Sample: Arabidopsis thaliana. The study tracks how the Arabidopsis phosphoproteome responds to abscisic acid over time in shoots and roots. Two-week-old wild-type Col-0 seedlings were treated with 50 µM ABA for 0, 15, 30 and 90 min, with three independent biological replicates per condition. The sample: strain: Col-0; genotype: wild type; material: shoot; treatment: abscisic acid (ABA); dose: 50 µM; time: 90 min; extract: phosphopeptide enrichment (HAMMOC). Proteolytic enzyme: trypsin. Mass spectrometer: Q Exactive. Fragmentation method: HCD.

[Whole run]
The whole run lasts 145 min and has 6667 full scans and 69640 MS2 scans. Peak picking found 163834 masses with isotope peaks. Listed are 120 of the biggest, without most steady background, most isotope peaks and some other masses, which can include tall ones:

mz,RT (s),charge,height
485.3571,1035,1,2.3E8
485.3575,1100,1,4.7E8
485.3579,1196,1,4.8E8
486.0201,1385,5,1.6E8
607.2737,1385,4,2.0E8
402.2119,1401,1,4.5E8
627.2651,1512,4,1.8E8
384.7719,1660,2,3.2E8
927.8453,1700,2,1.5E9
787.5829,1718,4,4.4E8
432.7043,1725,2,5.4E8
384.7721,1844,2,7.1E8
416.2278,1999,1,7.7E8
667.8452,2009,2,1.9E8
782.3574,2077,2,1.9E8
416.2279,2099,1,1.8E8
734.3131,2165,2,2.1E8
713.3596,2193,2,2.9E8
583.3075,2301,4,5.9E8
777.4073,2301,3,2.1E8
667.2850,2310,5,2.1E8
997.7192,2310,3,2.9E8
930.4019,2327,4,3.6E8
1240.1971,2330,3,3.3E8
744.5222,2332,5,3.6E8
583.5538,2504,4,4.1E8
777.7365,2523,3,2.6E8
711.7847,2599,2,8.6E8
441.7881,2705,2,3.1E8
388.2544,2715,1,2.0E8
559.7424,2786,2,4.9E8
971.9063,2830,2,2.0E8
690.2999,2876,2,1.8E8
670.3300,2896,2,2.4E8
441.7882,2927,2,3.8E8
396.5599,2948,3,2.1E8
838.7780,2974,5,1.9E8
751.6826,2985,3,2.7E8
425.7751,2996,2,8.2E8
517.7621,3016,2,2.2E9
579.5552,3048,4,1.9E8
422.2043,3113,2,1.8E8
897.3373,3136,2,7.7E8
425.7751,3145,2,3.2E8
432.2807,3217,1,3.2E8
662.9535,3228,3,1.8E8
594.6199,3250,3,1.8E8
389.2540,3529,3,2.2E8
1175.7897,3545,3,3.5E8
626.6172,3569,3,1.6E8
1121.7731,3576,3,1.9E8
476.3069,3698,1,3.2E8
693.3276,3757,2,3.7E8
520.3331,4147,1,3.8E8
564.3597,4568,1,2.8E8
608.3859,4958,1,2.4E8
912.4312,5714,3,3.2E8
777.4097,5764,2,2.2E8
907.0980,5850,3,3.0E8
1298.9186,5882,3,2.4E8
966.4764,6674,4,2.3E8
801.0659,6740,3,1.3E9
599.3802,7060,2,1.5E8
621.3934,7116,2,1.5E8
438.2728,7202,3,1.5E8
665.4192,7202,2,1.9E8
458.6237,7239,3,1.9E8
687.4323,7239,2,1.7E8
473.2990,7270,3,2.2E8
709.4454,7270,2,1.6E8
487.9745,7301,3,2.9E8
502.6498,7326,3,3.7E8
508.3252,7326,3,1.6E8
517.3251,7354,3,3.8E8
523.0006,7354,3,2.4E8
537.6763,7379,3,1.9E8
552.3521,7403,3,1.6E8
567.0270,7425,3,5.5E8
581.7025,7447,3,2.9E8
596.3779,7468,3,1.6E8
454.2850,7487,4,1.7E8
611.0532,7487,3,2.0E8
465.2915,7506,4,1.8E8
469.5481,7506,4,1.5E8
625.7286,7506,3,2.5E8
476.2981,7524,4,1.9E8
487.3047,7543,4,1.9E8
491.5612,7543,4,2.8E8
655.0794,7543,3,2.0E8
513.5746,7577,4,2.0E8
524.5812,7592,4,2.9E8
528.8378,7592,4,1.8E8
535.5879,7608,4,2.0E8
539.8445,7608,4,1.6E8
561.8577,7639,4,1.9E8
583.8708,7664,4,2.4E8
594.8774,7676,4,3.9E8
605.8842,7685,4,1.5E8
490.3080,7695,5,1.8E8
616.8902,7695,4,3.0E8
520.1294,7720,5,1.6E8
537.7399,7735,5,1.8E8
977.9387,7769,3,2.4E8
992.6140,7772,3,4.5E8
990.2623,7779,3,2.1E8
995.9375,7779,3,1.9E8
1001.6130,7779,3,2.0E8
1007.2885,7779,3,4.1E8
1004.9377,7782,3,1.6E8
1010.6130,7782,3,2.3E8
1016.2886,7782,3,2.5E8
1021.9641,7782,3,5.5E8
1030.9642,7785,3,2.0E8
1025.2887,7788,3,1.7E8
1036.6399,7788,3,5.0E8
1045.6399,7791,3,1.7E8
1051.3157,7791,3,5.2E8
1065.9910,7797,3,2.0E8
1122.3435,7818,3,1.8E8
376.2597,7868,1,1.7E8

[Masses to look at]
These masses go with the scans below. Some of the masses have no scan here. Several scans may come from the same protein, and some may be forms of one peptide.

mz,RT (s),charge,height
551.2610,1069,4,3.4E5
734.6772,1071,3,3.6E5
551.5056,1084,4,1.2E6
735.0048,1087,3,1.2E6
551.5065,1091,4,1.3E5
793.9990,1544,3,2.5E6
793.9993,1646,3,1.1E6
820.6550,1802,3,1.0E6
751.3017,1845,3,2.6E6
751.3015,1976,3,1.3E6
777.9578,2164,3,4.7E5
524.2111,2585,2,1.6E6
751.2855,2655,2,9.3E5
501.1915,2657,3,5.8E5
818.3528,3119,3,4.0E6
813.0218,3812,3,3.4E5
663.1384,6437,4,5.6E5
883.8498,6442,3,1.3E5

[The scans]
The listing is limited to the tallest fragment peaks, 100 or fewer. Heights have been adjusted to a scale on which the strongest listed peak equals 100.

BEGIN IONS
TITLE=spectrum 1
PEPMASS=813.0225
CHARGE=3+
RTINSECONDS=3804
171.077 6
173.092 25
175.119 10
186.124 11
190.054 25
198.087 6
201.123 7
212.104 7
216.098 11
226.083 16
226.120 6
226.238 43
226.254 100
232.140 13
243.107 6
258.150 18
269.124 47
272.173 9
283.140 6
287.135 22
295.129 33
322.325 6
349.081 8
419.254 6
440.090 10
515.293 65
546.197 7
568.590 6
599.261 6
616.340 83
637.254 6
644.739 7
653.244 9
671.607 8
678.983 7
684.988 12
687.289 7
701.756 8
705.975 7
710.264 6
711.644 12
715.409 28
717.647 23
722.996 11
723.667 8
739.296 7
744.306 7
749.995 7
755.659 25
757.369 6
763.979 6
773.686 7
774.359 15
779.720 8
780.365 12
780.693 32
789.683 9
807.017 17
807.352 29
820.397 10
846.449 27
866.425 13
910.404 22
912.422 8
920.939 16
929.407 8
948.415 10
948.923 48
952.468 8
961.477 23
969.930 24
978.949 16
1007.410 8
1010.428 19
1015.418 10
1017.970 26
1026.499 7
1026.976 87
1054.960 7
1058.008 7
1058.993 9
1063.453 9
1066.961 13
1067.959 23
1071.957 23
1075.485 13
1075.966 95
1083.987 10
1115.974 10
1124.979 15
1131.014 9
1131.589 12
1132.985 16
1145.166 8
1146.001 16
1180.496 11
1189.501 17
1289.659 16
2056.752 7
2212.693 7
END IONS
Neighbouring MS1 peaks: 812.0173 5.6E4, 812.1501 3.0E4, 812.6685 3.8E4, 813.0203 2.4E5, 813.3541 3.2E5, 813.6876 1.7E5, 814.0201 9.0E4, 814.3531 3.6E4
Best hit: ATNPDSNGS[Phospho]SHGTGLDMVTPVSGR [0.70]; alternatively ATNPDSNGSS[Phospho]HGTGLDMVTPVSGR [0.15]; alternatively ATNPDS[Phospho]NGSSHGTGLDMVTPVSGR [0.10]
Positional isomers that this scan does not fully resolve.
Protein: Protein CROWDED NUCLEI 1 (CRWN1, F4HRT5)
Annotated peaks (best match): 175.119 y1 +R | 232.140 y2 +G | 515.293 y5 +PVS | 258.150 y5 2+ | 616.340 y6 +T | 715.409 y7 +V | 846.449 y8 +M | 961.477 y9 +D | 1131.589 y11 +GL | 1289.659 y13 +GT | 757.369 y15 2+ +SH | 969.930 y19 2+ | 1075.966 y21 2+ +PD | 717.647 y21 3+ | 1132.985 y22 2+ +N | 755.659 y22 3+ | 173.092 b2 +AT | 287.135 b3 +N | 820.397 y17-H3PO4 2+ | 920.939 y19-H3PO4 2+ | 1026.976 y21-H3PO4 2+ | 1066.961 y21-H2O 2+ | 1083.987 y22-H3PO4 2+ | 269.124 b3-H2O | 739.296 b8-H2O | 644.739 b13-H2O 2+ | 780.365 precursor-H3PO4 3+ | 807.017 precursor-H2O 3+ | 807.352 precursor-NH3 3+ | 198.087 int TN-H2O | 201.123 int VT | 212.104 int NP | 216.098 int TN | 780.693 precursor-H3PO4 3+ isotope

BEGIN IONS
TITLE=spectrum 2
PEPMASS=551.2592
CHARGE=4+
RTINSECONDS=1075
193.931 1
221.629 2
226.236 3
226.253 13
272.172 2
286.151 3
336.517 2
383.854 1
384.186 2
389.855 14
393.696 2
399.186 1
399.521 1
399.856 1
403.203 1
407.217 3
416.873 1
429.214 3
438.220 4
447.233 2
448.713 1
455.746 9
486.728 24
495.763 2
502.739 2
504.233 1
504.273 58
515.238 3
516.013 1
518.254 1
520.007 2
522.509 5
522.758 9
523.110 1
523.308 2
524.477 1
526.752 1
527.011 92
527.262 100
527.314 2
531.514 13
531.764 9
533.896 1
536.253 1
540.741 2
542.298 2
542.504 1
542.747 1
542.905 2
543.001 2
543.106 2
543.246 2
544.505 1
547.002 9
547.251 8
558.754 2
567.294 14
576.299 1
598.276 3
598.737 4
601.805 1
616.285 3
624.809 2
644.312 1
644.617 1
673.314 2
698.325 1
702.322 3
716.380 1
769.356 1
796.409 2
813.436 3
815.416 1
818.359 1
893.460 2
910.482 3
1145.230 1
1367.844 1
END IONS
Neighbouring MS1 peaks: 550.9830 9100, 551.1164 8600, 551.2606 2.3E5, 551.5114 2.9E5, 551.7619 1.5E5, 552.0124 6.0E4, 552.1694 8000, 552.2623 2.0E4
Best hit: RREESGAANGS[Phospho]PPPSGGSRPR [0.99]
Protein: Eukaryotic translation initiation factor 4B3 (EIF4B3, Q9SZP8)
Annotated peaks: 272.172 y2 +PR | 716.380 y7 | 813.436 y8 +P | 407.217 y8 2+ | 910.482 y9 +P | 455.746 y9 2+ | 504.273 y10 2+ +P | 336.517 y10 3+ | 616.285 y12 2+ +GS[Phospho] | 221.629 b3 2+ +RRE | 286.151 b4 2+ +E | 393.696 b7 2+ +SGA | 429.214 b8 2+ +A | 796.409 y8-NH3 | 893.460 y9-NH3 | 447.233 y9-NH3 2+ | 495.763 y10-NH3 2+ | 567.294 y12-H3PO4 2+ | 698.325 b6-NH3 | 769.356 b7-NH3 | 547.002 precursor-NH3 4+ | 547.251 precursor-NH3 4+ isotope

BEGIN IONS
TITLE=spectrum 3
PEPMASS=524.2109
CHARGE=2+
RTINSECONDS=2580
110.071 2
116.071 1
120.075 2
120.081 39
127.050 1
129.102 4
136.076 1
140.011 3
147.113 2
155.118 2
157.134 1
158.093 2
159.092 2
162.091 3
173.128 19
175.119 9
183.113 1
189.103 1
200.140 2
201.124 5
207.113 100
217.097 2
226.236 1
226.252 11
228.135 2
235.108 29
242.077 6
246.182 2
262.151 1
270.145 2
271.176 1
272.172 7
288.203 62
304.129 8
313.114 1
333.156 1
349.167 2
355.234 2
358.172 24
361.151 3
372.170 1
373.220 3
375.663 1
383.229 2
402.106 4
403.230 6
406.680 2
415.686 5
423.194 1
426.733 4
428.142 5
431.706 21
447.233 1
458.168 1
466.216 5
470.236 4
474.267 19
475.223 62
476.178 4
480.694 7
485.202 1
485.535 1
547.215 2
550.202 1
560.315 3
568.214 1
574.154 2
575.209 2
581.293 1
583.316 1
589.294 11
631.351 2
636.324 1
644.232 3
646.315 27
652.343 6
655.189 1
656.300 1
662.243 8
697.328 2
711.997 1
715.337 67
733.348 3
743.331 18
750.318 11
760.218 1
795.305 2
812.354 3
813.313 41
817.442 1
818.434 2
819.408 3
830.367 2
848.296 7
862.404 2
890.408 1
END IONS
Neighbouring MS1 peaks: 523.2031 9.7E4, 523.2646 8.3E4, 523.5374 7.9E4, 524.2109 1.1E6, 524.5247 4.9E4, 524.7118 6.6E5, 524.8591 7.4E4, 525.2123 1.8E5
Best hit: SFS[Phospho]GDADLR [0.99]
Protein: Aldehyde dehydrogenase family 3 member I1, chloroplastic (ALDH3I1, Q8W033)
Annotated peaks: 175.119 y1 +R | 288.203 y2 +L | 403.230 y3 +D | 474.267 y4 +A | 589.294 y5 +D | 646.315 y6 +G | 813.313 y7 +S[Phospho] | 480.694 y8 2+ +F | 235.108 b2 +SF | 402.106 b3 +S[Phospho] | 574.154 b5 +GD | 760.218 b7 +AD | 158.093 y1-NH3 | 271.176 y2-NH3 | 715.337 y7-H3PO4 | 795.305 y7-H2O | 358.172 y7-H3PO4 2+ | 862.404 y8-H3PO4 | 431.706 y8-H3PO4 2+ | 217.097 b2-H2O | 304.129 b3-H3PO4 | 361.151 b4-H3PO4 | 476.178 b5-H3PO4 | 547.215 b6-H3PO4 | 662.243 b7-H3PO4 | 207.113 a2 | 475.223 precursor-H3PO4 2+ | 120.081 imm(F)

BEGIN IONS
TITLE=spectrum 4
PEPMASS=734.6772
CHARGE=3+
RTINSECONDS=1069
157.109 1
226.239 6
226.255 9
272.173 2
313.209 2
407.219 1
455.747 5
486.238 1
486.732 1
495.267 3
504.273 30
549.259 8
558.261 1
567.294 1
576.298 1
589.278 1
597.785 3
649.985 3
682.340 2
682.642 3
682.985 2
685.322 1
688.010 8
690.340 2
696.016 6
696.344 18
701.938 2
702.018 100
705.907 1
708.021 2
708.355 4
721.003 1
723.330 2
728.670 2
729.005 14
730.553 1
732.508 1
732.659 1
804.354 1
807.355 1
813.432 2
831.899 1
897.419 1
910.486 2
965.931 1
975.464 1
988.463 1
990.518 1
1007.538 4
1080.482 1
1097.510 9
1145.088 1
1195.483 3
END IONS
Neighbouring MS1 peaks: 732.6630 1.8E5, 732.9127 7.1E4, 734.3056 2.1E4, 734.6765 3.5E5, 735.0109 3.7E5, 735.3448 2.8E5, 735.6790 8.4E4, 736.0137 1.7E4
The same neutral mass as scan 2, at another charge and at about the same time. The peaks in common include that scan's y2, y8, y8 2+, y9, y9 2+ and y10 2+.
Best hit: RREESGAANGS[Phospho]PPPSGGSRPR [0.85]; alternatively other [0.15]
Protein: Eukaryotic translation initiation factor 4B3 (EIF4B3, Q9SZP8)
Annotated peaks: 272.173 y2 +PR | 813.432 y8 | 407.219 y8 2+ | 910.486 y9 +P | 455.747 y9 2+ | 1007.538 y10 +P | 504.273 y10 2+ | 682.642 y20 3+ | 313.209 b2 +RR | 157.109 b2 2+ | 486.238 b9 2+ | 1195.483 b11 +GS[Phospho] | 965.931 b19 2+ | 990.518 y10-NH3 | 495.267 y10-H2O 2+ | 567.294 y12-H3PO4 2+ | 831.899 y18-H3PO4 2+ | 1097.510 b11-H3PO4 | 549.259 b11-H3PO4 2+ | 597.785 b12-H3PO4 2+ | 702.018 precursor-H3PO4 3+ | 728.670 precursor-H2O 3+ | 729.005 precursor-NH3 3+

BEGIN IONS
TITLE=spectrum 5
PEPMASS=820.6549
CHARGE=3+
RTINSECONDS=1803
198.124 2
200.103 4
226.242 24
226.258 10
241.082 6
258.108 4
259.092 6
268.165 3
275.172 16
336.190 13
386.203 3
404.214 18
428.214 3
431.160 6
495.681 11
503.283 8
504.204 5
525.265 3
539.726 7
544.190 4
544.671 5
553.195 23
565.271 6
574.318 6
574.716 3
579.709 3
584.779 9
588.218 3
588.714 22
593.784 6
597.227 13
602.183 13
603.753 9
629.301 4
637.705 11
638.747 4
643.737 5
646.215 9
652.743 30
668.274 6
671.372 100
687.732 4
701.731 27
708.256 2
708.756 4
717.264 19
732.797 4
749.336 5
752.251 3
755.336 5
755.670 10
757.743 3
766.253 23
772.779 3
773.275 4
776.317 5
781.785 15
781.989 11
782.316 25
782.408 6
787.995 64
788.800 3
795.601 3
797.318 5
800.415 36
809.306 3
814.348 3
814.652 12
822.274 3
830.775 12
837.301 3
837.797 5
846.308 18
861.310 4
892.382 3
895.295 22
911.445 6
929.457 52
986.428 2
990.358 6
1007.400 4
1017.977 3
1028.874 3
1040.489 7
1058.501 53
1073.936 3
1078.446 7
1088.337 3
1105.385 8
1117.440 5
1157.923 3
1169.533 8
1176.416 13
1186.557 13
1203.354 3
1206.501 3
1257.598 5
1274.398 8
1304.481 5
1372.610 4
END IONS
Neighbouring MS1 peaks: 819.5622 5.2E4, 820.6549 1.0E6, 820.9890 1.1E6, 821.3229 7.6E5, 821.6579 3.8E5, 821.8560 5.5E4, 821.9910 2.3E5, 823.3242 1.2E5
Best hit: KS[Phospho]TEHS[Phospho]EEDAQEEEPAVEGAK [0.65]; alternatively KST[Phospho]EHS[Phospho]EEDAQEEEPAVEGAK [0.35]
Positional isomers that this scan does not fully resolve.
Protein: Eukaryotic translation initiation factor 4B3 (EIF4B3, Q9SZP8)
Annotated peaks (best match): 275.172 y3 +GAK | 404.214 y4 +E | 503.283 y5 +V | 574.318 y6 +A | 671.372 y7 +P | 336.190 y7 2+ | 800.415 y8 +E | 929.457 y9 +E | 1058.501 y10 +E | 1186.557 y11 +Q | 593.784 y11 2+ | 1257.598 y12 +A | 629.301 y12 2+ | 1372.610 y13 +D | 1088.337 b8 | 544.671 b8 2+ | 1203.354 b9 +D | 602.183 b9 2+ | 1274.398 b10 +A | 637.705 b10 2+ | 701.731 b11 2+ +Q | 766.253 b12 2+ +E | 830.775 b13 2+ +E | 895.295 b14 2+ +E | 1028.874 b17 2+ +PAV | 386.203 y4-H2O | 782.408 y8-H2O | 911.445 y9-H2O | 1040.489 y10-H2O | 1169.533 y11-NH3 | 584.779 y11-H2O 2+ | 1073.936 y19-H2O 2+ | 1117.440 y20-H3PO4 2+ | 1157.923 y20-NH3 2+ | 198.124 b2-H3PO4 | 428.214 b4-H3PO4 | 565.271 b5-H3PO4 | 861.310 b7-H3PO4 | 431.160 b7-H3PO4 2+ | 990.358 b8-H3PO4 | 495.681 b8-H3PO4 2+ | 1105.385 b9-H3PO4 | 553.195 b9-H3PO4 2+ | 1176.416 b10-H3PO4 | 588.714 b10-H3PO4 2+ | 1304.481 b11-H3PO4 | 652.743 b11-H3PO4 2+ | 717.264 b12-H3PO4 2+ | 757.743 b12-NH3 2+ | 781.785 b13-H3PO4 2+ | 846.308 b14-H3PO4 2+ | 787.995 precursor-H3PO4 3+ | 814.652 precursor-H2O 3+ | 200.103 int AQ | 241.082 int EE-H2O | 258.108 int QE | 259.092 int EE | 268.165 int PAV | 525.265 int PAVEGA

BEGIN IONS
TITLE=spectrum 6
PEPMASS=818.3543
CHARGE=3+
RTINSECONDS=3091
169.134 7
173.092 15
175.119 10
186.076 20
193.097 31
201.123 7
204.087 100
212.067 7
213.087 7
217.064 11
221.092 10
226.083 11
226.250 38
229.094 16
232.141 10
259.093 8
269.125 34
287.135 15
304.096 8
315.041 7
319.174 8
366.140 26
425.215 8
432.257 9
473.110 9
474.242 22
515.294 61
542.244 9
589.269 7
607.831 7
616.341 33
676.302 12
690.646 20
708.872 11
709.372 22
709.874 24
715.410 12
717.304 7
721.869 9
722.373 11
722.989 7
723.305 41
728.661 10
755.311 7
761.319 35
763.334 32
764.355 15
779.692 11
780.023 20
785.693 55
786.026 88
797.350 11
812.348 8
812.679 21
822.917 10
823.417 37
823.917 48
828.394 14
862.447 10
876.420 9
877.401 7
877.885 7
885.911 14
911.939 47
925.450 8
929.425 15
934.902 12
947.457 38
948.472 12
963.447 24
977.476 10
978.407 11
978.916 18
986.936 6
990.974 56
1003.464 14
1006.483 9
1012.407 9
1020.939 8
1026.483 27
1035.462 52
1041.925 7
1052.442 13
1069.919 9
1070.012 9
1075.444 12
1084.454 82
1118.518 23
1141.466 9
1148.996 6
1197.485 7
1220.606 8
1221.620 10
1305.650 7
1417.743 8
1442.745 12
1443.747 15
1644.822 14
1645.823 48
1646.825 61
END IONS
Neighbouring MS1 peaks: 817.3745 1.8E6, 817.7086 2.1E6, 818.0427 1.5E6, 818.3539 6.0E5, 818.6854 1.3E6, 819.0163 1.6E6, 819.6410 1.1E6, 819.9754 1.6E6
Best hit: ATNPDSNGS[Phospho]SHGTGLDM[Oxidation]VTPVSGR [0.50]; alternatively ATNPDSNGSS[Phospho]HGTGLDM[Oxidation]VTPVSGR [0.45]
Positional isomers that this scan does not fully resolve.
Protein: Protein CROWDED NUCLEI 1 (CRWN1, F4HRT5)
Annotated peaks (best match): 175.119 y1 +R | 232.141 y2 +G | 319.174 y3 +S | 515.294 y5 +PV | 616.341 y6 +T | 715.410 y7 +V | 862.447 y8 +M[Oxidation] | 977.476 y9 +D | 1305.650 y13 | 173.092 b2 +AT | 287.135 b3 +N | 828.394 y17-H3PO4 2+ | 1075.444 y21-NH3 2+ | 269.125 b3-H2O | 785.693 precursor-H3PO4 3+ | 812.348 precursor-H2O 3+ | 812.679 precursor-NH3 3+ | 786.026 precursor-H3PO4 3+ isotope

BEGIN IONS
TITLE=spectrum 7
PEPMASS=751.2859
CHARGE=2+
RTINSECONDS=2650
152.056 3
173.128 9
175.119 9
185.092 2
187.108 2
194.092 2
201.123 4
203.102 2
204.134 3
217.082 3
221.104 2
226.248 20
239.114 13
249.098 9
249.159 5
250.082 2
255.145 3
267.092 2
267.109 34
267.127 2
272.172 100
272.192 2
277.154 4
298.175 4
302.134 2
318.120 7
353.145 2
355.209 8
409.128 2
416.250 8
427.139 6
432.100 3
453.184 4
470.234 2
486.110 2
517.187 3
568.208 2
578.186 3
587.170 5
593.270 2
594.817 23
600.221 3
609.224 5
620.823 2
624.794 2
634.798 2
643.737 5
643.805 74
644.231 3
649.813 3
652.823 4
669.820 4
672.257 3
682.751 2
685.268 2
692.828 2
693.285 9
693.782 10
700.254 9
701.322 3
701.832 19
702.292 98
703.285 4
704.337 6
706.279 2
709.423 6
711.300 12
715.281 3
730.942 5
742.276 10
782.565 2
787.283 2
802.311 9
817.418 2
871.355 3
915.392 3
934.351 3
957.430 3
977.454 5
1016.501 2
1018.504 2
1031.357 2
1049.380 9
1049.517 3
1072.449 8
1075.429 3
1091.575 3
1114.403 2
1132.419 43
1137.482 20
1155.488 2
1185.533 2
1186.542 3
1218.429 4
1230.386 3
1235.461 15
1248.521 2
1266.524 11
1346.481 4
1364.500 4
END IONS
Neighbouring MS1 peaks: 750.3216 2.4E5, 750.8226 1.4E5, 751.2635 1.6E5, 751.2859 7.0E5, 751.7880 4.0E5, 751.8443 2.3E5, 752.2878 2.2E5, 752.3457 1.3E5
Best hit: HEC[Carbamidomethyl]C[Carbamidomethyl]ISFDT[Phospho]PR [0.99]
Protein: Ubiquitin carboxyl-terminal hydrolase 14 (UBP14, Q8L6Y1)
Annotated peaks: 175.119 y1 +R | 272.172 y2 +P | 453.184 y3 +T[Phospho] | 568.208 y4 +D | 715.281 y5 +F | 802.311 y6 +S | 915.392 y7 +I | 1075.429 y8 +C[Carbamidomethyl] | 1235.461 y9 +C[Carbamidomethyl] | 1364.500 y10 +E | 682.751 y10 2+ | 267.109 b2 +HE | 427.139 b3 +C[Carbamidomethyl] | 587.170 b4 +C[Carbamidomethyl] | 700.254 b5 +I | 787.283 b6 +S | 934.351 b7 +F | 1049.380 b8 +D | 1230.386 b9 +T[Phospho] | 255.145 y2-NH3 | 355.209 y3-H3PO4 | 470.234 y4-H3PO4 | 704.337 y6-H3PO4 | 817.418 y7-H3PO4 | 977.454 y8-H3PO4 | 1137.482 y9-H3PO4 | 1218.429 y9-NH3 | 609.224 y9-H2O 2+ | 1266.524 y10-H3PO4 | 1346.481 y10-H2O | 249.098 b2-H2O | 409.128 b3-H2O | 1132.419 b9-H3PO4 | 239.114 a2 | 672.257 a5 | 702.292 precursor-H3PO4 2+ | 742.276 precursor-H2O 2+ | 173.128 int IS-CO | 201.123 int IS

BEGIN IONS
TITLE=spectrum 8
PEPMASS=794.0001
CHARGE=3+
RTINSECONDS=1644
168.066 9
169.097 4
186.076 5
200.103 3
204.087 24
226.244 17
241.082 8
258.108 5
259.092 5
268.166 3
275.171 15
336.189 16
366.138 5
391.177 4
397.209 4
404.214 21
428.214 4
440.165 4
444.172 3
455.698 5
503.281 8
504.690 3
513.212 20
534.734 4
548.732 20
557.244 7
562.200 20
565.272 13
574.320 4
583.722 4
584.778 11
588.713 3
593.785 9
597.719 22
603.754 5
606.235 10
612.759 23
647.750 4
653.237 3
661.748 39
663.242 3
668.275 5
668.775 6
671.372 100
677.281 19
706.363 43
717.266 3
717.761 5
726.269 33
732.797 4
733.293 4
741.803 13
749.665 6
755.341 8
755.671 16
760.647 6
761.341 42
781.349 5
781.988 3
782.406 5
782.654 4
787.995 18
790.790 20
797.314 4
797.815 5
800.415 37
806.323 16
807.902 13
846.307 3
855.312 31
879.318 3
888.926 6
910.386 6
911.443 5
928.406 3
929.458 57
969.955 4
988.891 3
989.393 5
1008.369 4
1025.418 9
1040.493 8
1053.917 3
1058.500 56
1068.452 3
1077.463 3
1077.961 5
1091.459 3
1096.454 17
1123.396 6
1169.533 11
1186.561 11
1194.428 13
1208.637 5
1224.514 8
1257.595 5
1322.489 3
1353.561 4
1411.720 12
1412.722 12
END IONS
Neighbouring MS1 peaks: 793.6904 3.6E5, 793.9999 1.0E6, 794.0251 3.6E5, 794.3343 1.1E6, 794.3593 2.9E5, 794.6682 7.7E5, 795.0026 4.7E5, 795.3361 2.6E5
Best hit: KS[Phospho]TEHSEEDAQEEEPAVEGAK [0.80]; alternatively KST[Phospho]EHSEEDAQEEEPAVEGAK [0.15]
Positional isomers that this scan does not fully resolve.
Protein: Eukaryotic translation initiation factor 4B3 (EIF4B3, Q9SZP8)
Annotated peaks (best match): 275.171 y3 +GAK | 404.214 y4 +E | 503.281 y5 +V | 574.320 y6 +A | 671.372 y7 +P | 336.189 y7 2+ | 800.415 y8 +E | 929.458 y9 +E | 1058.500 y10 +E | 1186.561 y11 +Q | 593.785 y11 2+ | 1257.595 y12 +A | 879.318 b7 | 440.165 b7 2+ | 1008.369 b8 +E | 504.690 b8 2+ | 1123.396 b9 +D | 562.200 b9 2+ | 1194.428 b10 +A | 597.719 b10 2+ | 1322.489 b11 +Q | 661.748 b11 2+ | 726.269 b12 2+ +E | 790.790 b13 2+ +E | 855.312 b14 2+ +E | 988.891 b17 2+ +PAV | 782.406 y8-H2O | 911.443 y9-H2O | 1040.493 y10-H2O | 1169.533 y11-NH3 | 584.778 y11-H2O 2+ | 1077.463 y20-H3PO4 2+ | 428.214 b4-H3PO4 | 565.272 b5-H3PO4 | 781.349 b7-H3PO4 | 391.177 b7-H3PO4 2+ | 910.386 b8-H3PO4 | 455.698 b8-H3PO4 2+ | 1025.418 b9-H3PO4 | 513.212 b9-H3PO4 2+ | 1096.454 b10-H3PO4 | 548.732 b10-H3PO4 2+ | 588.713 b10-H2O 2+ | 1224.514 b11-H3PO4 | 612.759 b11-H3PO4 2+ | 653.237 b11-NH3 2+ | 1353.561 b12-H3PO4 | 677.281 b12-H3PO4 2+ | 717.266 b12-H2O 2+ | 717.761 b12-NH3 2+ | 741.803 b13-H3PO4 2+ | 806.323 b14-H3PO4 2+ | 846.307 b14-H2O 2+ | 1068.452 b20-H3PO4 2+ | 761.341 precursor-H3PO4 3+ | 787.995 precursor-H2O 3+ | 169.097 int PA | 200.103 int AQ | 241.082 int EE-H2O | 258.108 int QE | 259.092 int EE | 268.166 int PAV | 397.209 int EPAV | 444.172 int EDAQ | 989.393 b17 2+ isotope | 1077.961 y20-H3PO4 2+ isotope

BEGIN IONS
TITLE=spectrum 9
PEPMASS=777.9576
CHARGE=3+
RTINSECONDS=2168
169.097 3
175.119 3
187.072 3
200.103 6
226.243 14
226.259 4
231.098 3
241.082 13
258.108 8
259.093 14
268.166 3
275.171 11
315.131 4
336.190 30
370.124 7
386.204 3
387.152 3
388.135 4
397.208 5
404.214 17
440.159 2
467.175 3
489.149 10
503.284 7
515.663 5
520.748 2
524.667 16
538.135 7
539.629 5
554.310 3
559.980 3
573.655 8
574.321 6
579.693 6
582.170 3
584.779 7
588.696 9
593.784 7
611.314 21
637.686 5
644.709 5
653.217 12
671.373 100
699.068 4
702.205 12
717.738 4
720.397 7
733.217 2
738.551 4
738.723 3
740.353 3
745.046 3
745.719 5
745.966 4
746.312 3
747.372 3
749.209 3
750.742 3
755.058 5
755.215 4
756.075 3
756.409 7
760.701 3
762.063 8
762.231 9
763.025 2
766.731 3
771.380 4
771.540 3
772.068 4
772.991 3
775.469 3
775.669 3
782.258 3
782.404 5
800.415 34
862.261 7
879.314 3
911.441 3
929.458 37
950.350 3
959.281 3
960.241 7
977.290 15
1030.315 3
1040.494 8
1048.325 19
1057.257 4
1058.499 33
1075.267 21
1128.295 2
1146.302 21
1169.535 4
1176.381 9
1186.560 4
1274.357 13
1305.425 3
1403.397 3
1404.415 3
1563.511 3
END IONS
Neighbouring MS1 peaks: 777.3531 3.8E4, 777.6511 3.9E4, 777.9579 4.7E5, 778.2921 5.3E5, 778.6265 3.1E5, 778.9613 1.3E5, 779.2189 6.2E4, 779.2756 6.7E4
Best hit: S[Phospho]TEHS[Phospho]EEDAQEEEPAVEGAK [0.55]; alternatively ST[Phospho]EHS[Phospho]EEDAQEEEPAVEGAK [0.30]; alternatively S[Phospho]T[Phospho]EHSEEDAQEEEPAVEGAK [0.15]
Positional isomers that this scan does not fully resolve.
Protein: Eukaryotic translation initiation factor 4B3 (EIF4B3, Q9SZP8)
Annotated peaks (best match): 275.171 y3 +GAK | 404.214 y4 +E | 503.284 y5 +V | 574.321 y6 +A | 671.373 y7 +P | 336.190 y7 2+ | 800.415 y8 +E | 929.458 y9 +E | 1058.499 y10 +E | 1186.560 y11 +Q | 593.784 y11 2+ | 960.241 b7 | 1075.267 b8 +D | 538.135 b8 2+ | 1146.302 b9 +A | 573.655 b9 2+ | 1274.357 b10 +Q | 637.686 b10 2+ | 1403.397 b11 +E | 702.205 b11 2+ | 766.731 b12 2+ +E | 386.204 y4-H2O | 782.404 y8-H2O | 911.441 y9-H2O | 1040.494 y10-H2O | 520.748 y10-H2O 2+ | 1169.535 y11-NH3 | 584.779 y11-H2O 2+ | 733.217 b6-H3PO4 | 862.261 b7-H3PO4 | 977.290 b8-H3PO4 | 1057.257 b8-H2O | 489.149 b8-H3PO4 2+ | 1048.325 b9-H3PO4 | 1128.295 b9-H2O | 524.667 b9-H3PO4 2+ | 1176.381 b10-H3PO4 | 588.696 b10-H3PO4 2+ | 1305.425 b11-H3PO4 | 653.217 b11-H3PO4 2+ | 717.738 b12-H3PO4 2+ | 1563.511 b13-H3PO4 | 782.258 b13-H3PO4 2+ | 169.097 int PA | 187.072 int DA | 200.103 int AQ | 231.098 int TE | 241.082 int EE-H2O | 258.108 int QE | 259.093 int EE | 268.166 int PAV | 315.131 int DAQ | 370.124 int EEE-H2O | 387.152 int QEE | 388.135 int EEE | 397.208 int EPAV

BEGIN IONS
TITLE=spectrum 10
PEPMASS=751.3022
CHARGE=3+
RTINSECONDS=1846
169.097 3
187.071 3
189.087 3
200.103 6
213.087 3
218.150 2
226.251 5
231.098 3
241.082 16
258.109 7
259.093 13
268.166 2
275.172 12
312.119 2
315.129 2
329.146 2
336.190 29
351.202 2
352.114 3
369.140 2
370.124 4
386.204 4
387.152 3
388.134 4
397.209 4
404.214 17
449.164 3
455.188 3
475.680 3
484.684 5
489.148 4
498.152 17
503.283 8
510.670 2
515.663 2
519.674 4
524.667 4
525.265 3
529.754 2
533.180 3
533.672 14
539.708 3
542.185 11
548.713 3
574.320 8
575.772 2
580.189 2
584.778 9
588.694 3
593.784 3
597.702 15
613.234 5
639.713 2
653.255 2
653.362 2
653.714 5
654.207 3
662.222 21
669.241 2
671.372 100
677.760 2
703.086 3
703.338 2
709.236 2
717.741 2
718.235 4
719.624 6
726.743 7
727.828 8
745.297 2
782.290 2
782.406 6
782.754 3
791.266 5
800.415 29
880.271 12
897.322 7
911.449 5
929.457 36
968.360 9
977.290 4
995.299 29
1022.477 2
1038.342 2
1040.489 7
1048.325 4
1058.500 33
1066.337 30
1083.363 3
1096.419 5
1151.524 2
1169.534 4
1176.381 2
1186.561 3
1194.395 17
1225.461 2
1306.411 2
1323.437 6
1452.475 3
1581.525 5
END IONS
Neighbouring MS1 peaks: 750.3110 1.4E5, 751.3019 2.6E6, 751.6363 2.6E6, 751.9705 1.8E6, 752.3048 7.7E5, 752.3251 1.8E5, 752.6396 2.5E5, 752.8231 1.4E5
Best hit: STEHS[Phospho]EEDAQEEEPAVEGAK [0.99]
Protein: Eukaryotic translation initiation factor 4B3 (EIF4B3, Q9SZP8)
Annotated peaks: 218.150 y2 +AK | 275.172 y3 +G | 404.214 y4 +E | 503.283 y5 +V | 574.320 y6 +A | 671.372 y7 +P | 336.190 y7 2+ | 800.415 y8 +E | 929.457 y9 +E | 1058.500 y10 +E | 529.754 y10 2+ | 1186.561 y11 +Q | 593.784 y11 2+ | 189.087 b2 +ST | 455.188 b4 +EH | 880.271 b7 +S[Phospho]EE | 995.299 b8 +D | 498.152 b8 2+ | 1066.337 b9 +A | 533.672 b9 2+ | 1194.395 b10 +Q | 597.702 b10 2+ | 1323.437 b11 +E | 662.222 b11 2+ | 1452.475 b12 +E | 726.743 b12 2+ | 1581.525 b13 +E | 791.266 b13 2+ | 386.204 y4-H2O | 653.362 y7-H2O | 782.406 y8-H2O | 911.449 y9-H2O | 1040.489 y10-H2O | 1169.534 y11-NH3 | 584.778 y11-H2O 2+ | 653.255 b6-H3PO4 | 782.290 b7-H3PO4 | 897.322 b8-H3PO4 | 977.290 b8-H2O | 449.164 b8-H3PO4 2+ | 489.148 b8-H2O 2+ | 968.360 b9-H3PO4 | 1048.325 b9-H2O | 484.684 b9-H3PO4 2+ | 524.667 b9-H2O 2+ | 1096.419 b10-H3PO4 | 1176.381 b10-H2O | 548.713 b10-H3PO4 2+ | 588.694 b10-H2O 2+ | 1225.461 b11-H3PO4 | 1306.411 b11-NH3 | 613.234 b11-H3PO4 2+ | 653.714 b11-NH3 2+ | 677.760 b12-H3PO4 2+ | 717.741 b12-H2O 2+ | 718.235 b12-NH3 2+ | 782.754 b13-NH3 2+ | 1038.342 a9 | 745.297 precursor-H2O 3+ | 169.097 int PA | 187.071 int DA | 200.103 int AQ | 213.087 int TE-H2O | 231.098 int TE | 241.082 int EE-H2O | 258.109 int QE | 259.093 int EE | 268.166 int PAV | 315.129 int DAQ | 329.146 int AQE | 369.140 int QEE-H2O | 370.124 int EEE-H2O | 387.152 int QEE | 388.134 int EEE | 397.209 int EPAV | 525.265 int PAVEGA

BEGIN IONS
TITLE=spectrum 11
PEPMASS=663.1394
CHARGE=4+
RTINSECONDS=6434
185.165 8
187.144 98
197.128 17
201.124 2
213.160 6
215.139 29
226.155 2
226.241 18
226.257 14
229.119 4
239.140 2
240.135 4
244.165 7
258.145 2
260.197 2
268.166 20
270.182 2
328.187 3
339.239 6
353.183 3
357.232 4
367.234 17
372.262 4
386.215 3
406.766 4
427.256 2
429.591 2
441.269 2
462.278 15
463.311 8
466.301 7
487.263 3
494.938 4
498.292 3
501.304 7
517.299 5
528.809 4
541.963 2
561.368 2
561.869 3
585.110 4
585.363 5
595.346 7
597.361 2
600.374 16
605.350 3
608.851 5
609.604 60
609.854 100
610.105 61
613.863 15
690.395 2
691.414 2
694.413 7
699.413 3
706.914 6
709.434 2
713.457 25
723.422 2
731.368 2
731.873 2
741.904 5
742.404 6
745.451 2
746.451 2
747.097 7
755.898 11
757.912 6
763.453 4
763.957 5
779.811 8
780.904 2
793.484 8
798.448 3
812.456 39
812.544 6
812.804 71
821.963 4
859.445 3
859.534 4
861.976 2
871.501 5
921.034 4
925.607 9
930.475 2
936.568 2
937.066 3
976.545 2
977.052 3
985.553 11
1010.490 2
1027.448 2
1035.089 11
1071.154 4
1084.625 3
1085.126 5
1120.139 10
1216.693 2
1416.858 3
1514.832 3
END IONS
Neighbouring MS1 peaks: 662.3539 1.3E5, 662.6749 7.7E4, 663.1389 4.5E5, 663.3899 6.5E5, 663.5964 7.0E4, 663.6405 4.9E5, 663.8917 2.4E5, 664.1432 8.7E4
Best hit: TLPVAVVEVVKPES[Phospho]PVLVIVEKPK [0.99]
Protein: Eukaryotic translation initiation factor 4B3 (EIF4B3, Q9SZP8)
Annotated peaks: 244.165 y2 +PK | 372.262 y3 +K | 501.304 y4 +E | 600.374 y5 +V | 713.457 y6 +I | 357.232 y6 2+ | 406.766 y7 2+ +V | 925.607 y8 +L | 463.311 y8 2+ | 561.368 y10 2+ +PV | 1514.832 y13 +PES[Phospho] | 757.912 y13 2+ | 821.963 y14 2+ +K | 871.501 y15 2+ +V | 921.034 y16 2+ +V | 985.553 y17 2+ +E | 1035.089 y18 2+ +V | 690.395 y18 3+ | 1084.625 y19 2+ +V | 723.422 y19 3+ | 1120.139 y20 2+ +A | 747.097 y20 3+ | 609.604 y22 4+ +PV | 215.139 b2 +TL | 226.155 y2-H2O | 1416.858 y13-H3PO4 | 936.568 y17-H3PO4 2+ | 976.545 y17-H2O 2+ | 977.052 y17-NH3 2+ | 1071.154 y20-H3PO4 2+ | 197.128 b2-H2O | 755.898 b14-H2O 2+ | 187.144 a2 | 268.166 int PVA | 270.182 int VAV | 328.187 int VVE | 367.234 int PVAV | 427.256 int VVEV | 441.269 int VIVE | 466.301 int PVAVV | 595.346 int PVAVVE | 561.869 y10 2+ isotope | 609.854 y22 4+ isotope | 610.105 y22 4+ 2nd isotope | 937.066 y17-H3PO4 2+ isotope | 1085.126 y19 2+ isotope

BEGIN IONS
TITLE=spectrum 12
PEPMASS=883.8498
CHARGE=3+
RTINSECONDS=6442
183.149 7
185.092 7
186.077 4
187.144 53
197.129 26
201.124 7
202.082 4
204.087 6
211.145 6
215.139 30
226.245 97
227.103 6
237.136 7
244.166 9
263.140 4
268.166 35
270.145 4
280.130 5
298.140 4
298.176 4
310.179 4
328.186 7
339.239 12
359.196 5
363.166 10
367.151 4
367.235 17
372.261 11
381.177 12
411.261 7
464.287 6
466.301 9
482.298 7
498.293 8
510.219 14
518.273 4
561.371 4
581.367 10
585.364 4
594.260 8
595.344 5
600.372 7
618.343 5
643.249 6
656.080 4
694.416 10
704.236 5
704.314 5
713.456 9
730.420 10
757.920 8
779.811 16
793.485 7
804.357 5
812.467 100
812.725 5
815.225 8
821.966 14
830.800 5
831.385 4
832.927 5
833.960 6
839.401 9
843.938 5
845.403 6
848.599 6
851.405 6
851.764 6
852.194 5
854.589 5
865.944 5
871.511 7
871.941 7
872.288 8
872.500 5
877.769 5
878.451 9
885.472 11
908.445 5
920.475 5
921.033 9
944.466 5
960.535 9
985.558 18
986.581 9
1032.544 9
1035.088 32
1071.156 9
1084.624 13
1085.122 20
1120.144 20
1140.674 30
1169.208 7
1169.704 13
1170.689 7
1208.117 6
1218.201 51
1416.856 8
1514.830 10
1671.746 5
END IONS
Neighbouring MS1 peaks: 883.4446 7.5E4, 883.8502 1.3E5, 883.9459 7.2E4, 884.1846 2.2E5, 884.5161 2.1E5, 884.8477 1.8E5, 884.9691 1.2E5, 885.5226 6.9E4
Same neutral mass as scan 11, in a different charge state and at about the same time. Shared peaks include scan 11's y13, y13 2+, y14 2+, y16 2+, y17 2+, y18 2+, y19 2+ and y20 2+.
Best hit: TLPVAVVEVVKPES[Phospho]PVLVIVEKPK [0.99]
Protein: Eukaryotic translation initiation factor 4B3 (EIF4B3, Q9SZP8)
Annotated peaks: 244.166 y2 +PK | 372.261 y3 +K | 600.372 y5 +VE | 713.456 y6 +I | 561.371 y10 2+ | 1514.830 y13 +PES[Phospho] | 757.920 y13 2+ | 821.966 y14 2+ +K | 921.033 y16 2+ +VV | 985.558 y17 2+ +E | 1035.088 y18 2+ +V | 1084.624 y19 2+ +V | 1120.144 y20 2+ +A | 1218.201 y22 2+ +PV | 812.467 y22 3+ | 215.139 b2 +TL | 411.261 b4 +PV | 482.298 b5 +A | 581.367 b6 +V | 1416.856 y13-H3PO4 | 1071.156 y20-H3PO4 2+ | 1169.208 y22-H3PO4 2+ | 197.129 b2-H2O | 464.287 b5-H2O | 960.535 b18-NH3 2+ | 187.144 a2 | 268.166 int PVA | 310.179 int VVE-H2O | 328.186 int VVE | 367.235 int PVAV | 466.301 int PVAVV | 595.344 int PVAVVE | 1085.122 y19 2+ isotope | 1169.704 y22-H3PO4 2+ isotope

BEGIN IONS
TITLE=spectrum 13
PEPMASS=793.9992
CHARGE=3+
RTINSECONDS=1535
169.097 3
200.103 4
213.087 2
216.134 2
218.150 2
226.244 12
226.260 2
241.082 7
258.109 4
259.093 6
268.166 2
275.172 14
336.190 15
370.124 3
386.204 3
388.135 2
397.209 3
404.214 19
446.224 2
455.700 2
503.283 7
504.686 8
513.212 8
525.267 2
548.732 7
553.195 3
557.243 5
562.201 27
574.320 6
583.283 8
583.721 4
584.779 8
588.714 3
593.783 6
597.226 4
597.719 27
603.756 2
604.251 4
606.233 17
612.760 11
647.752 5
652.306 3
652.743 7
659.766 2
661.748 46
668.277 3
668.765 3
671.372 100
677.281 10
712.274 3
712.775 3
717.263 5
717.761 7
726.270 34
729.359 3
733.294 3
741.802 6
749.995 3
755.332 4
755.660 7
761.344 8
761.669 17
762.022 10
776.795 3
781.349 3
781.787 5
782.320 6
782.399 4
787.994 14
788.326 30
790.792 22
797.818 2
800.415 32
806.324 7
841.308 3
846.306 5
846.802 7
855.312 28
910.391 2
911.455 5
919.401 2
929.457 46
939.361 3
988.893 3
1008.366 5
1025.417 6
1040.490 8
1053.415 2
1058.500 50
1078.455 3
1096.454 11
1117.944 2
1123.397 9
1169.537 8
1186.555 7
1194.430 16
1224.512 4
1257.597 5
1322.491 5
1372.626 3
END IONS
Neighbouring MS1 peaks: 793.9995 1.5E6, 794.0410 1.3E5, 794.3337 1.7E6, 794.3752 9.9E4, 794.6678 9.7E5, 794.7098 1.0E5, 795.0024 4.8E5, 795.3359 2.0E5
Against scan 10, this peptide measures about 128.09 Da heavier. Shared peaks include that scan's y6, y7, y7 2+, y8, y9, y10, y11 and y11 2+. Moved by the same mass, divided by the ion's charge: scan 10's b4 to 583.283 (b5 here), b7 to 1008.366 (b8 here), b8 to 1123.397 (b9 here), b8 2+ to 562.201 (b9 2+ here), b9 to 1194.430 (b10 here).
Best hit: KSTEHS[Phospho]EEDAQEEEPAVEGAK [0.99]
Protein: Eukaryotic translation initiation factor 4B3 (EIF4B3, Q9SZP8)
Annotated peaks: 218.150 y2 +AK | 275.172 y3 +G | 404.214 y4 +E | 503.283 y5 +V | 574.320 y6 +A | 671.372 y7 +P | 336.190 y7 2+ | 800.415 y8 +E | 929.457 y9 +E | 1058.500 y10 +E | 1186.555 y11 +Q | 593.783 y11 2+ | 1257.597 y12 +A | 1372.626 y13 +D | 216.134 b2 +KS | 446.224 b4 +TE | 583.283 b5 +H | 1008.366 b8 +S[Phospho]EE | 504.686 b8 2+ | 1123.397 b9 +D | 562.201 b9 2+ | 1194.430 b10 +A | 597.719 b10 2+ | 1322.491 b11 +Q | 661.748 b11 2+ | 726.270 b12 2+ +E | 790.792 b13 2+ +E | 855.312 b14 2+ +E | 939.361 b16 2+ +PA | 988.893 b17 2+ +V | 1053.415 b18 2+ +E | 386.204 y4-H2O | 782.399 y8-H2O | 911.455 y9-H2O | 1040.490 y10-H2O | 1169.537 y11-NH3 | 584.779 y11-H2O 2+ | 1117.944 y20-NH3 2+ | 652.306 b6-H3PO4 | 781.349 b7-H3PO4 | 910.391 b8-H3PO4 | 455.700 b8-H3PO4 2+ | 1025.417 b9-H3PO4 | 513.212 b9-H3PO4 2+ | 553.195 b9-H2O 2+ | 1096.454 b10-H3PO4 | 548.732 b10-H3PO4 2+ | 588.714 b10-H2O 2+ | 1224.512 b11-H3PO4 | 612.760 b11-H3PO4 2+ | 652.743 b11-H2O 2+ | 677.281 b12-H3PO4 2+ | 717.263 b12-H2O 2+ | 717.761 b12-NH3 2+ | 741.802 b13-H3PO4 2+ | 781.787 b13-H2O 2+ | 806.324 b14-H3PO4 2+ | 846.306 b14-H2O 2+ | 846.802 b14-NH3 2+ | 761.344 precursor-H3PO4 3+ | 787.994 precursor-H2O 3+ | 788.326 precursor-NH3 3+ | 169.097 int PA | 200.103 int AQ | 241.082 int EE-H2O | 258.109 int QE | 259.093 int EE | 268.166 int PAV | 370.124 int EEE-H2O | 388.135 int EEE | 397.209 int EPAV | 525.267 int PAVEGA

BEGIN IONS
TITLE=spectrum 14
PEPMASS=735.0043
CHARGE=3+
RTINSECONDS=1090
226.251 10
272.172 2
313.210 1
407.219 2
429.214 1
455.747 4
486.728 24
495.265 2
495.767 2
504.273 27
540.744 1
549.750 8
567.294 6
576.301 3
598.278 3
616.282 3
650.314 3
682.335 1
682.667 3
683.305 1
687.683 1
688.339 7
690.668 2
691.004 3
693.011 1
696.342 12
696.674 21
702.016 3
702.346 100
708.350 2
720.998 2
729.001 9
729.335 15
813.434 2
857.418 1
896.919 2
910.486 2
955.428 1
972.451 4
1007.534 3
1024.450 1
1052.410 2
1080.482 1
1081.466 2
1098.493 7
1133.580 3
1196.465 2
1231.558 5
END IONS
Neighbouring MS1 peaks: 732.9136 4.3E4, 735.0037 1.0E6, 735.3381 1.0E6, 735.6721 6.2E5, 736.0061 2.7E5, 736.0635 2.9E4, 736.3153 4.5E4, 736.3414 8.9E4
Relative to scan 4, this peptide measures about 0.98 Da heavier. Shared peaks include scan 4's b2, y2, y8, y8 2+, y9, y9 2+, y10 and y10 2+. Moved by the same mass, divided by the ion's charge: that scan's b9 2+ to 486.728, b11 to 1196.465.
Best hit: RREESGAAN[Deamidated]GS[Phospho]PPPSGGSRPR [0.85]; alternatively other [0.15]
Protein: Eukaryotic translation initiation factor 4B3 (EIF4B3, Q9SZP8)
Annotated peaks: 272.172 y2 +PR | 813.434 y8 | 407.219 y8 2+ | 910.486 y9 +P | 455.747 y9 2+ | 1007.534 y10 +P | 504.273 y10 2+ | 1231.558 y12 +GS[Phospho] | 616.282 y12 2+ | 313.210 b2 +RR | 857.418 b8 | 429.214 b8 2+ | 972.451 b9 +N[Deamidated] | 486.728 b9 2+ | 1196.465 b11 +GS[Phospho] | 495.265 y10-H2O 2+ | 1133.580 y12-H3PO4 | 567.294 y12-H3PO4 2+ | 896.919 y19-H3PO4 2+ | 955.428 b9-NH3 | 1098.493 b11-H3PO4 | 549.750 b11-H3PO4 2+ | 598.278 b12-H3PO4 2+ | 702.346 precursor-H3PO4 3+ | 729.001 precursor-H2O 3+ | 729.335 precursor-NH3 3+ | 495.767 y10-H2O 2+ isotope

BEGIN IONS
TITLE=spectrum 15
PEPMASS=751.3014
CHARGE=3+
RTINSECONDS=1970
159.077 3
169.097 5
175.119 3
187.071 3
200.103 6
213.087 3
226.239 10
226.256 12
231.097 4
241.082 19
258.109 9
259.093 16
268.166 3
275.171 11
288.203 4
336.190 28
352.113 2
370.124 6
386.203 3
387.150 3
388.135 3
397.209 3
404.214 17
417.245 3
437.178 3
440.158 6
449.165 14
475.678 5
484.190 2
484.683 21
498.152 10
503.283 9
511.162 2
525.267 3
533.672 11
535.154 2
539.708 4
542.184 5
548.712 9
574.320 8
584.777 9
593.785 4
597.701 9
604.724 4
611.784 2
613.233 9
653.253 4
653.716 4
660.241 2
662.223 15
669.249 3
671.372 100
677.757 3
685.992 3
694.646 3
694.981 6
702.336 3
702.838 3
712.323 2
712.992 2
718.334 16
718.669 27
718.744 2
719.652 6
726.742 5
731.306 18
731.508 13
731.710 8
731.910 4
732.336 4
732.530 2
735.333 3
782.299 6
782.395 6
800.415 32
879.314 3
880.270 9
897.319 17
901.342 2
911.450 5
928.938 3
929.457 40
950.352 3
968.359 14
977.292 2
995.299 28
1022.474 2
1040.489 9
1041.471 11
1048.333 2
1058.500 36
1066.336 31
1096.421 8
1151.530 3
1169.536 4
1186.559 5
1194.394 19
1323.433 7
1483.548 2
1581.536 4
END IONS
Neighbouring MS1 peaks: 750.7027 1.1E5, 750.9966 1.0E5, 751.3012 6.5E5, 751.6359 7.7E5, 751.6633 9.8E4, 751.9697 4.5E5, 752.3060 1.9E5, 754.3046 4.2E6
The same precursor as scan 10, but 2 min later. A modification may sit on another residue here, which would move the fragments between the two sites. The peaks in common include that scan's y6, y7, y7 2+, y8, y9, y10, y11 and y11 2+.
Best hit: S[Phospho]TEHSEEDAQEEEPAVEGAK [0.65]; alternatively ST[Phospho]EHSEEDAQEEEPAVEGAK [0.25]; alternatively STEHS[Phospho]EEDAQEEEPAVEGAK [0.05]
Positional isomers that this scan does not fully resolve.
Protein: Eukaryotic translation initiation factor 4B3 (EIF4B3, Q9SZP8)
Annotated peaks (best match): 275.171 y3 +GAK | 404.214 y4 +E | 503.283 y5 +V | 574.320 y6 +A | 671.372 y7 +P | 336.190 y7 2+ | 800.415 y8 +E | 929.457 y9 +E | 1058.500 y10 +E | 1186.559 y11 +Q | 593.785 y11 2+ | 535.154 b4 | 880.270 b7 +SEE | 995.299 b8 +D | 498.152 b8 2+ | 1066.336 b9 +A | 533.672 b9 2+ | 1194.394 b10 +Q | 597.701 b10 2+ | 1323.433 b11 +E | 662.223 b11 2+ | 726.742 b12 2+ +E | 1581.536 b13 +E | 386.203 y4-H2O | 911.450 y9-H2O | 1040.489 y10-H2O | 1041.471 y10-NH3 | 1169.536 y11-NH3 | 584.777 y11-H2O 2+ | 437.178 b4-H3PO4 | 653.253 b6-H3PO4 | 782.299 b7-H3PO4 | 897.319 b8-H3PO4 | 977.292 b8-H2O | 449.165 b8-H3PO4 2+ | 968.359 b9-H3PO4 | 1048.333 b9-H2O | 484.683 b9-H3PO4 2+ | 1096.421 b10-H3PO4 | 548.712 b10-H3PO4 2+ | 613.233 b11-H3PO4 2+ | 653.716 b11-NH3 2+ | 677.757 b12-H3PO4 2+ | 1483.548 b13-H3PO4 | 159.077 int DA-CO | 169.097 int PA | 187.071 int DA | 200.103 int AQ | 213.087 int TE-H2O | 231.097 int TE | 241.082 int EE-H2O | 258.109 int QE | 259.093 int EE | 268.166 int PAV | 370.124 int EEE-H2O | 387.150 int QEE | 388.135 int EEE | 397.209 int EPAV | 525.267 int PAVEGA

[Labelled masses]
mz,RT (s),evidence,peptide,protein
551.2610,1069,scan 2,RREESGAANGS[Phospho]PPPSGGSRPR,EIF4B3
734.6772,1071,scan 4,RREESGAANGS[Phospho]PPPSGGSRPR,EIF4B3
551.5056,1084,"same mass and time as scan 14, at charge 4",RREESGAAN[Deamidated]GS[Phospho]PPPSGGSRPR,EIF4B3
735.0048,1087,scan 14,RREESGAAN[Deamidated]GS[Phospho]PPPSGGSRPR,EIF4B3
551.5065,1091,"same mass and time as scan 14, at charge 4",RREESGAAN[Deamidated]GS[Phospho]PPPSGGSRPR,EIF4B3
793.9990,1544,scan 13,KSTEHS[Phospho]EEDAQEEEPAVEGAK,EIF4B3
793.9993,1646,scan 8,KS[Phospho]TEHSEEDAQEEEPAVEGAK (site uncertain),EIF4B3
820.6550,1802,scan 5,KS[Phospho]TEHS[Phospho]EEDAQEEEPAVEGAK (site uncertain),EIF4B3
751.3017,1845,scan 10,STEHS[Phospho]EEDAQEEEPAVEGAK,EIF4B3
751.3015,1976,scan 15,S[Phospho]TEHSEEDAQEEEPAVEGAK (site uncertain),EIF4B3
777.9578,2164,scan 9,S[Phospho]TEHS[Phospho]EEDAQEEEPAVEGAK (site uncertain),EIF4B3
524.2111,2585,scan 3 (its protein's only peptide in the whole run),SFS[Phospho]GDADLR,ALDH3I1 (rests on one peptide)
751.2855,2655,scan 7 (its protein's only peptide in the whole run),HEC[Carbamidomethyl]C[Carbamidomethyl]ISFDT[Phospho]PR,UBP14 (rests on one peptide)
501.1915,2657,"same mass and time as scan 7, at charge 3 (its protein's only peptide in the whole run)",HEC[Carbamidomethyl]C[Carbamidomethyl]ISFDT[Phospho]PR,UBP14 (rests on one peptide)
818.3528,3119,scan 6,ATNPDSNGS[Phospho]SHGTGLDM[Oxidation]VTPVSGR (site uncertain),CRWN1
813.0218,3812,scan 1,ATNPDSNGS[Phospho]SHGTGLDMVTPVSGR (site uncertain),CRWN1
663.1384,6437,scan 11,TLPVAVVEVVKPES[Phospho]PVLVIVEKPK,EIF4B3
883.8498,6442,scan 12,TLPVAVVEVVKPES[Phospho]PVLVIVEKPK,EIF4B3

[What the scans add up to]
- Scans 2, 4, 5, 8, 9, 10, 11, 12, 13, 14 and 15: 4 peptides of Eukaryotic translation initiation factor 4B3 (EIF4B3, Q9SZP8). These scans cover residues 260-280, 287-310 and 382-402 of its 452 residues.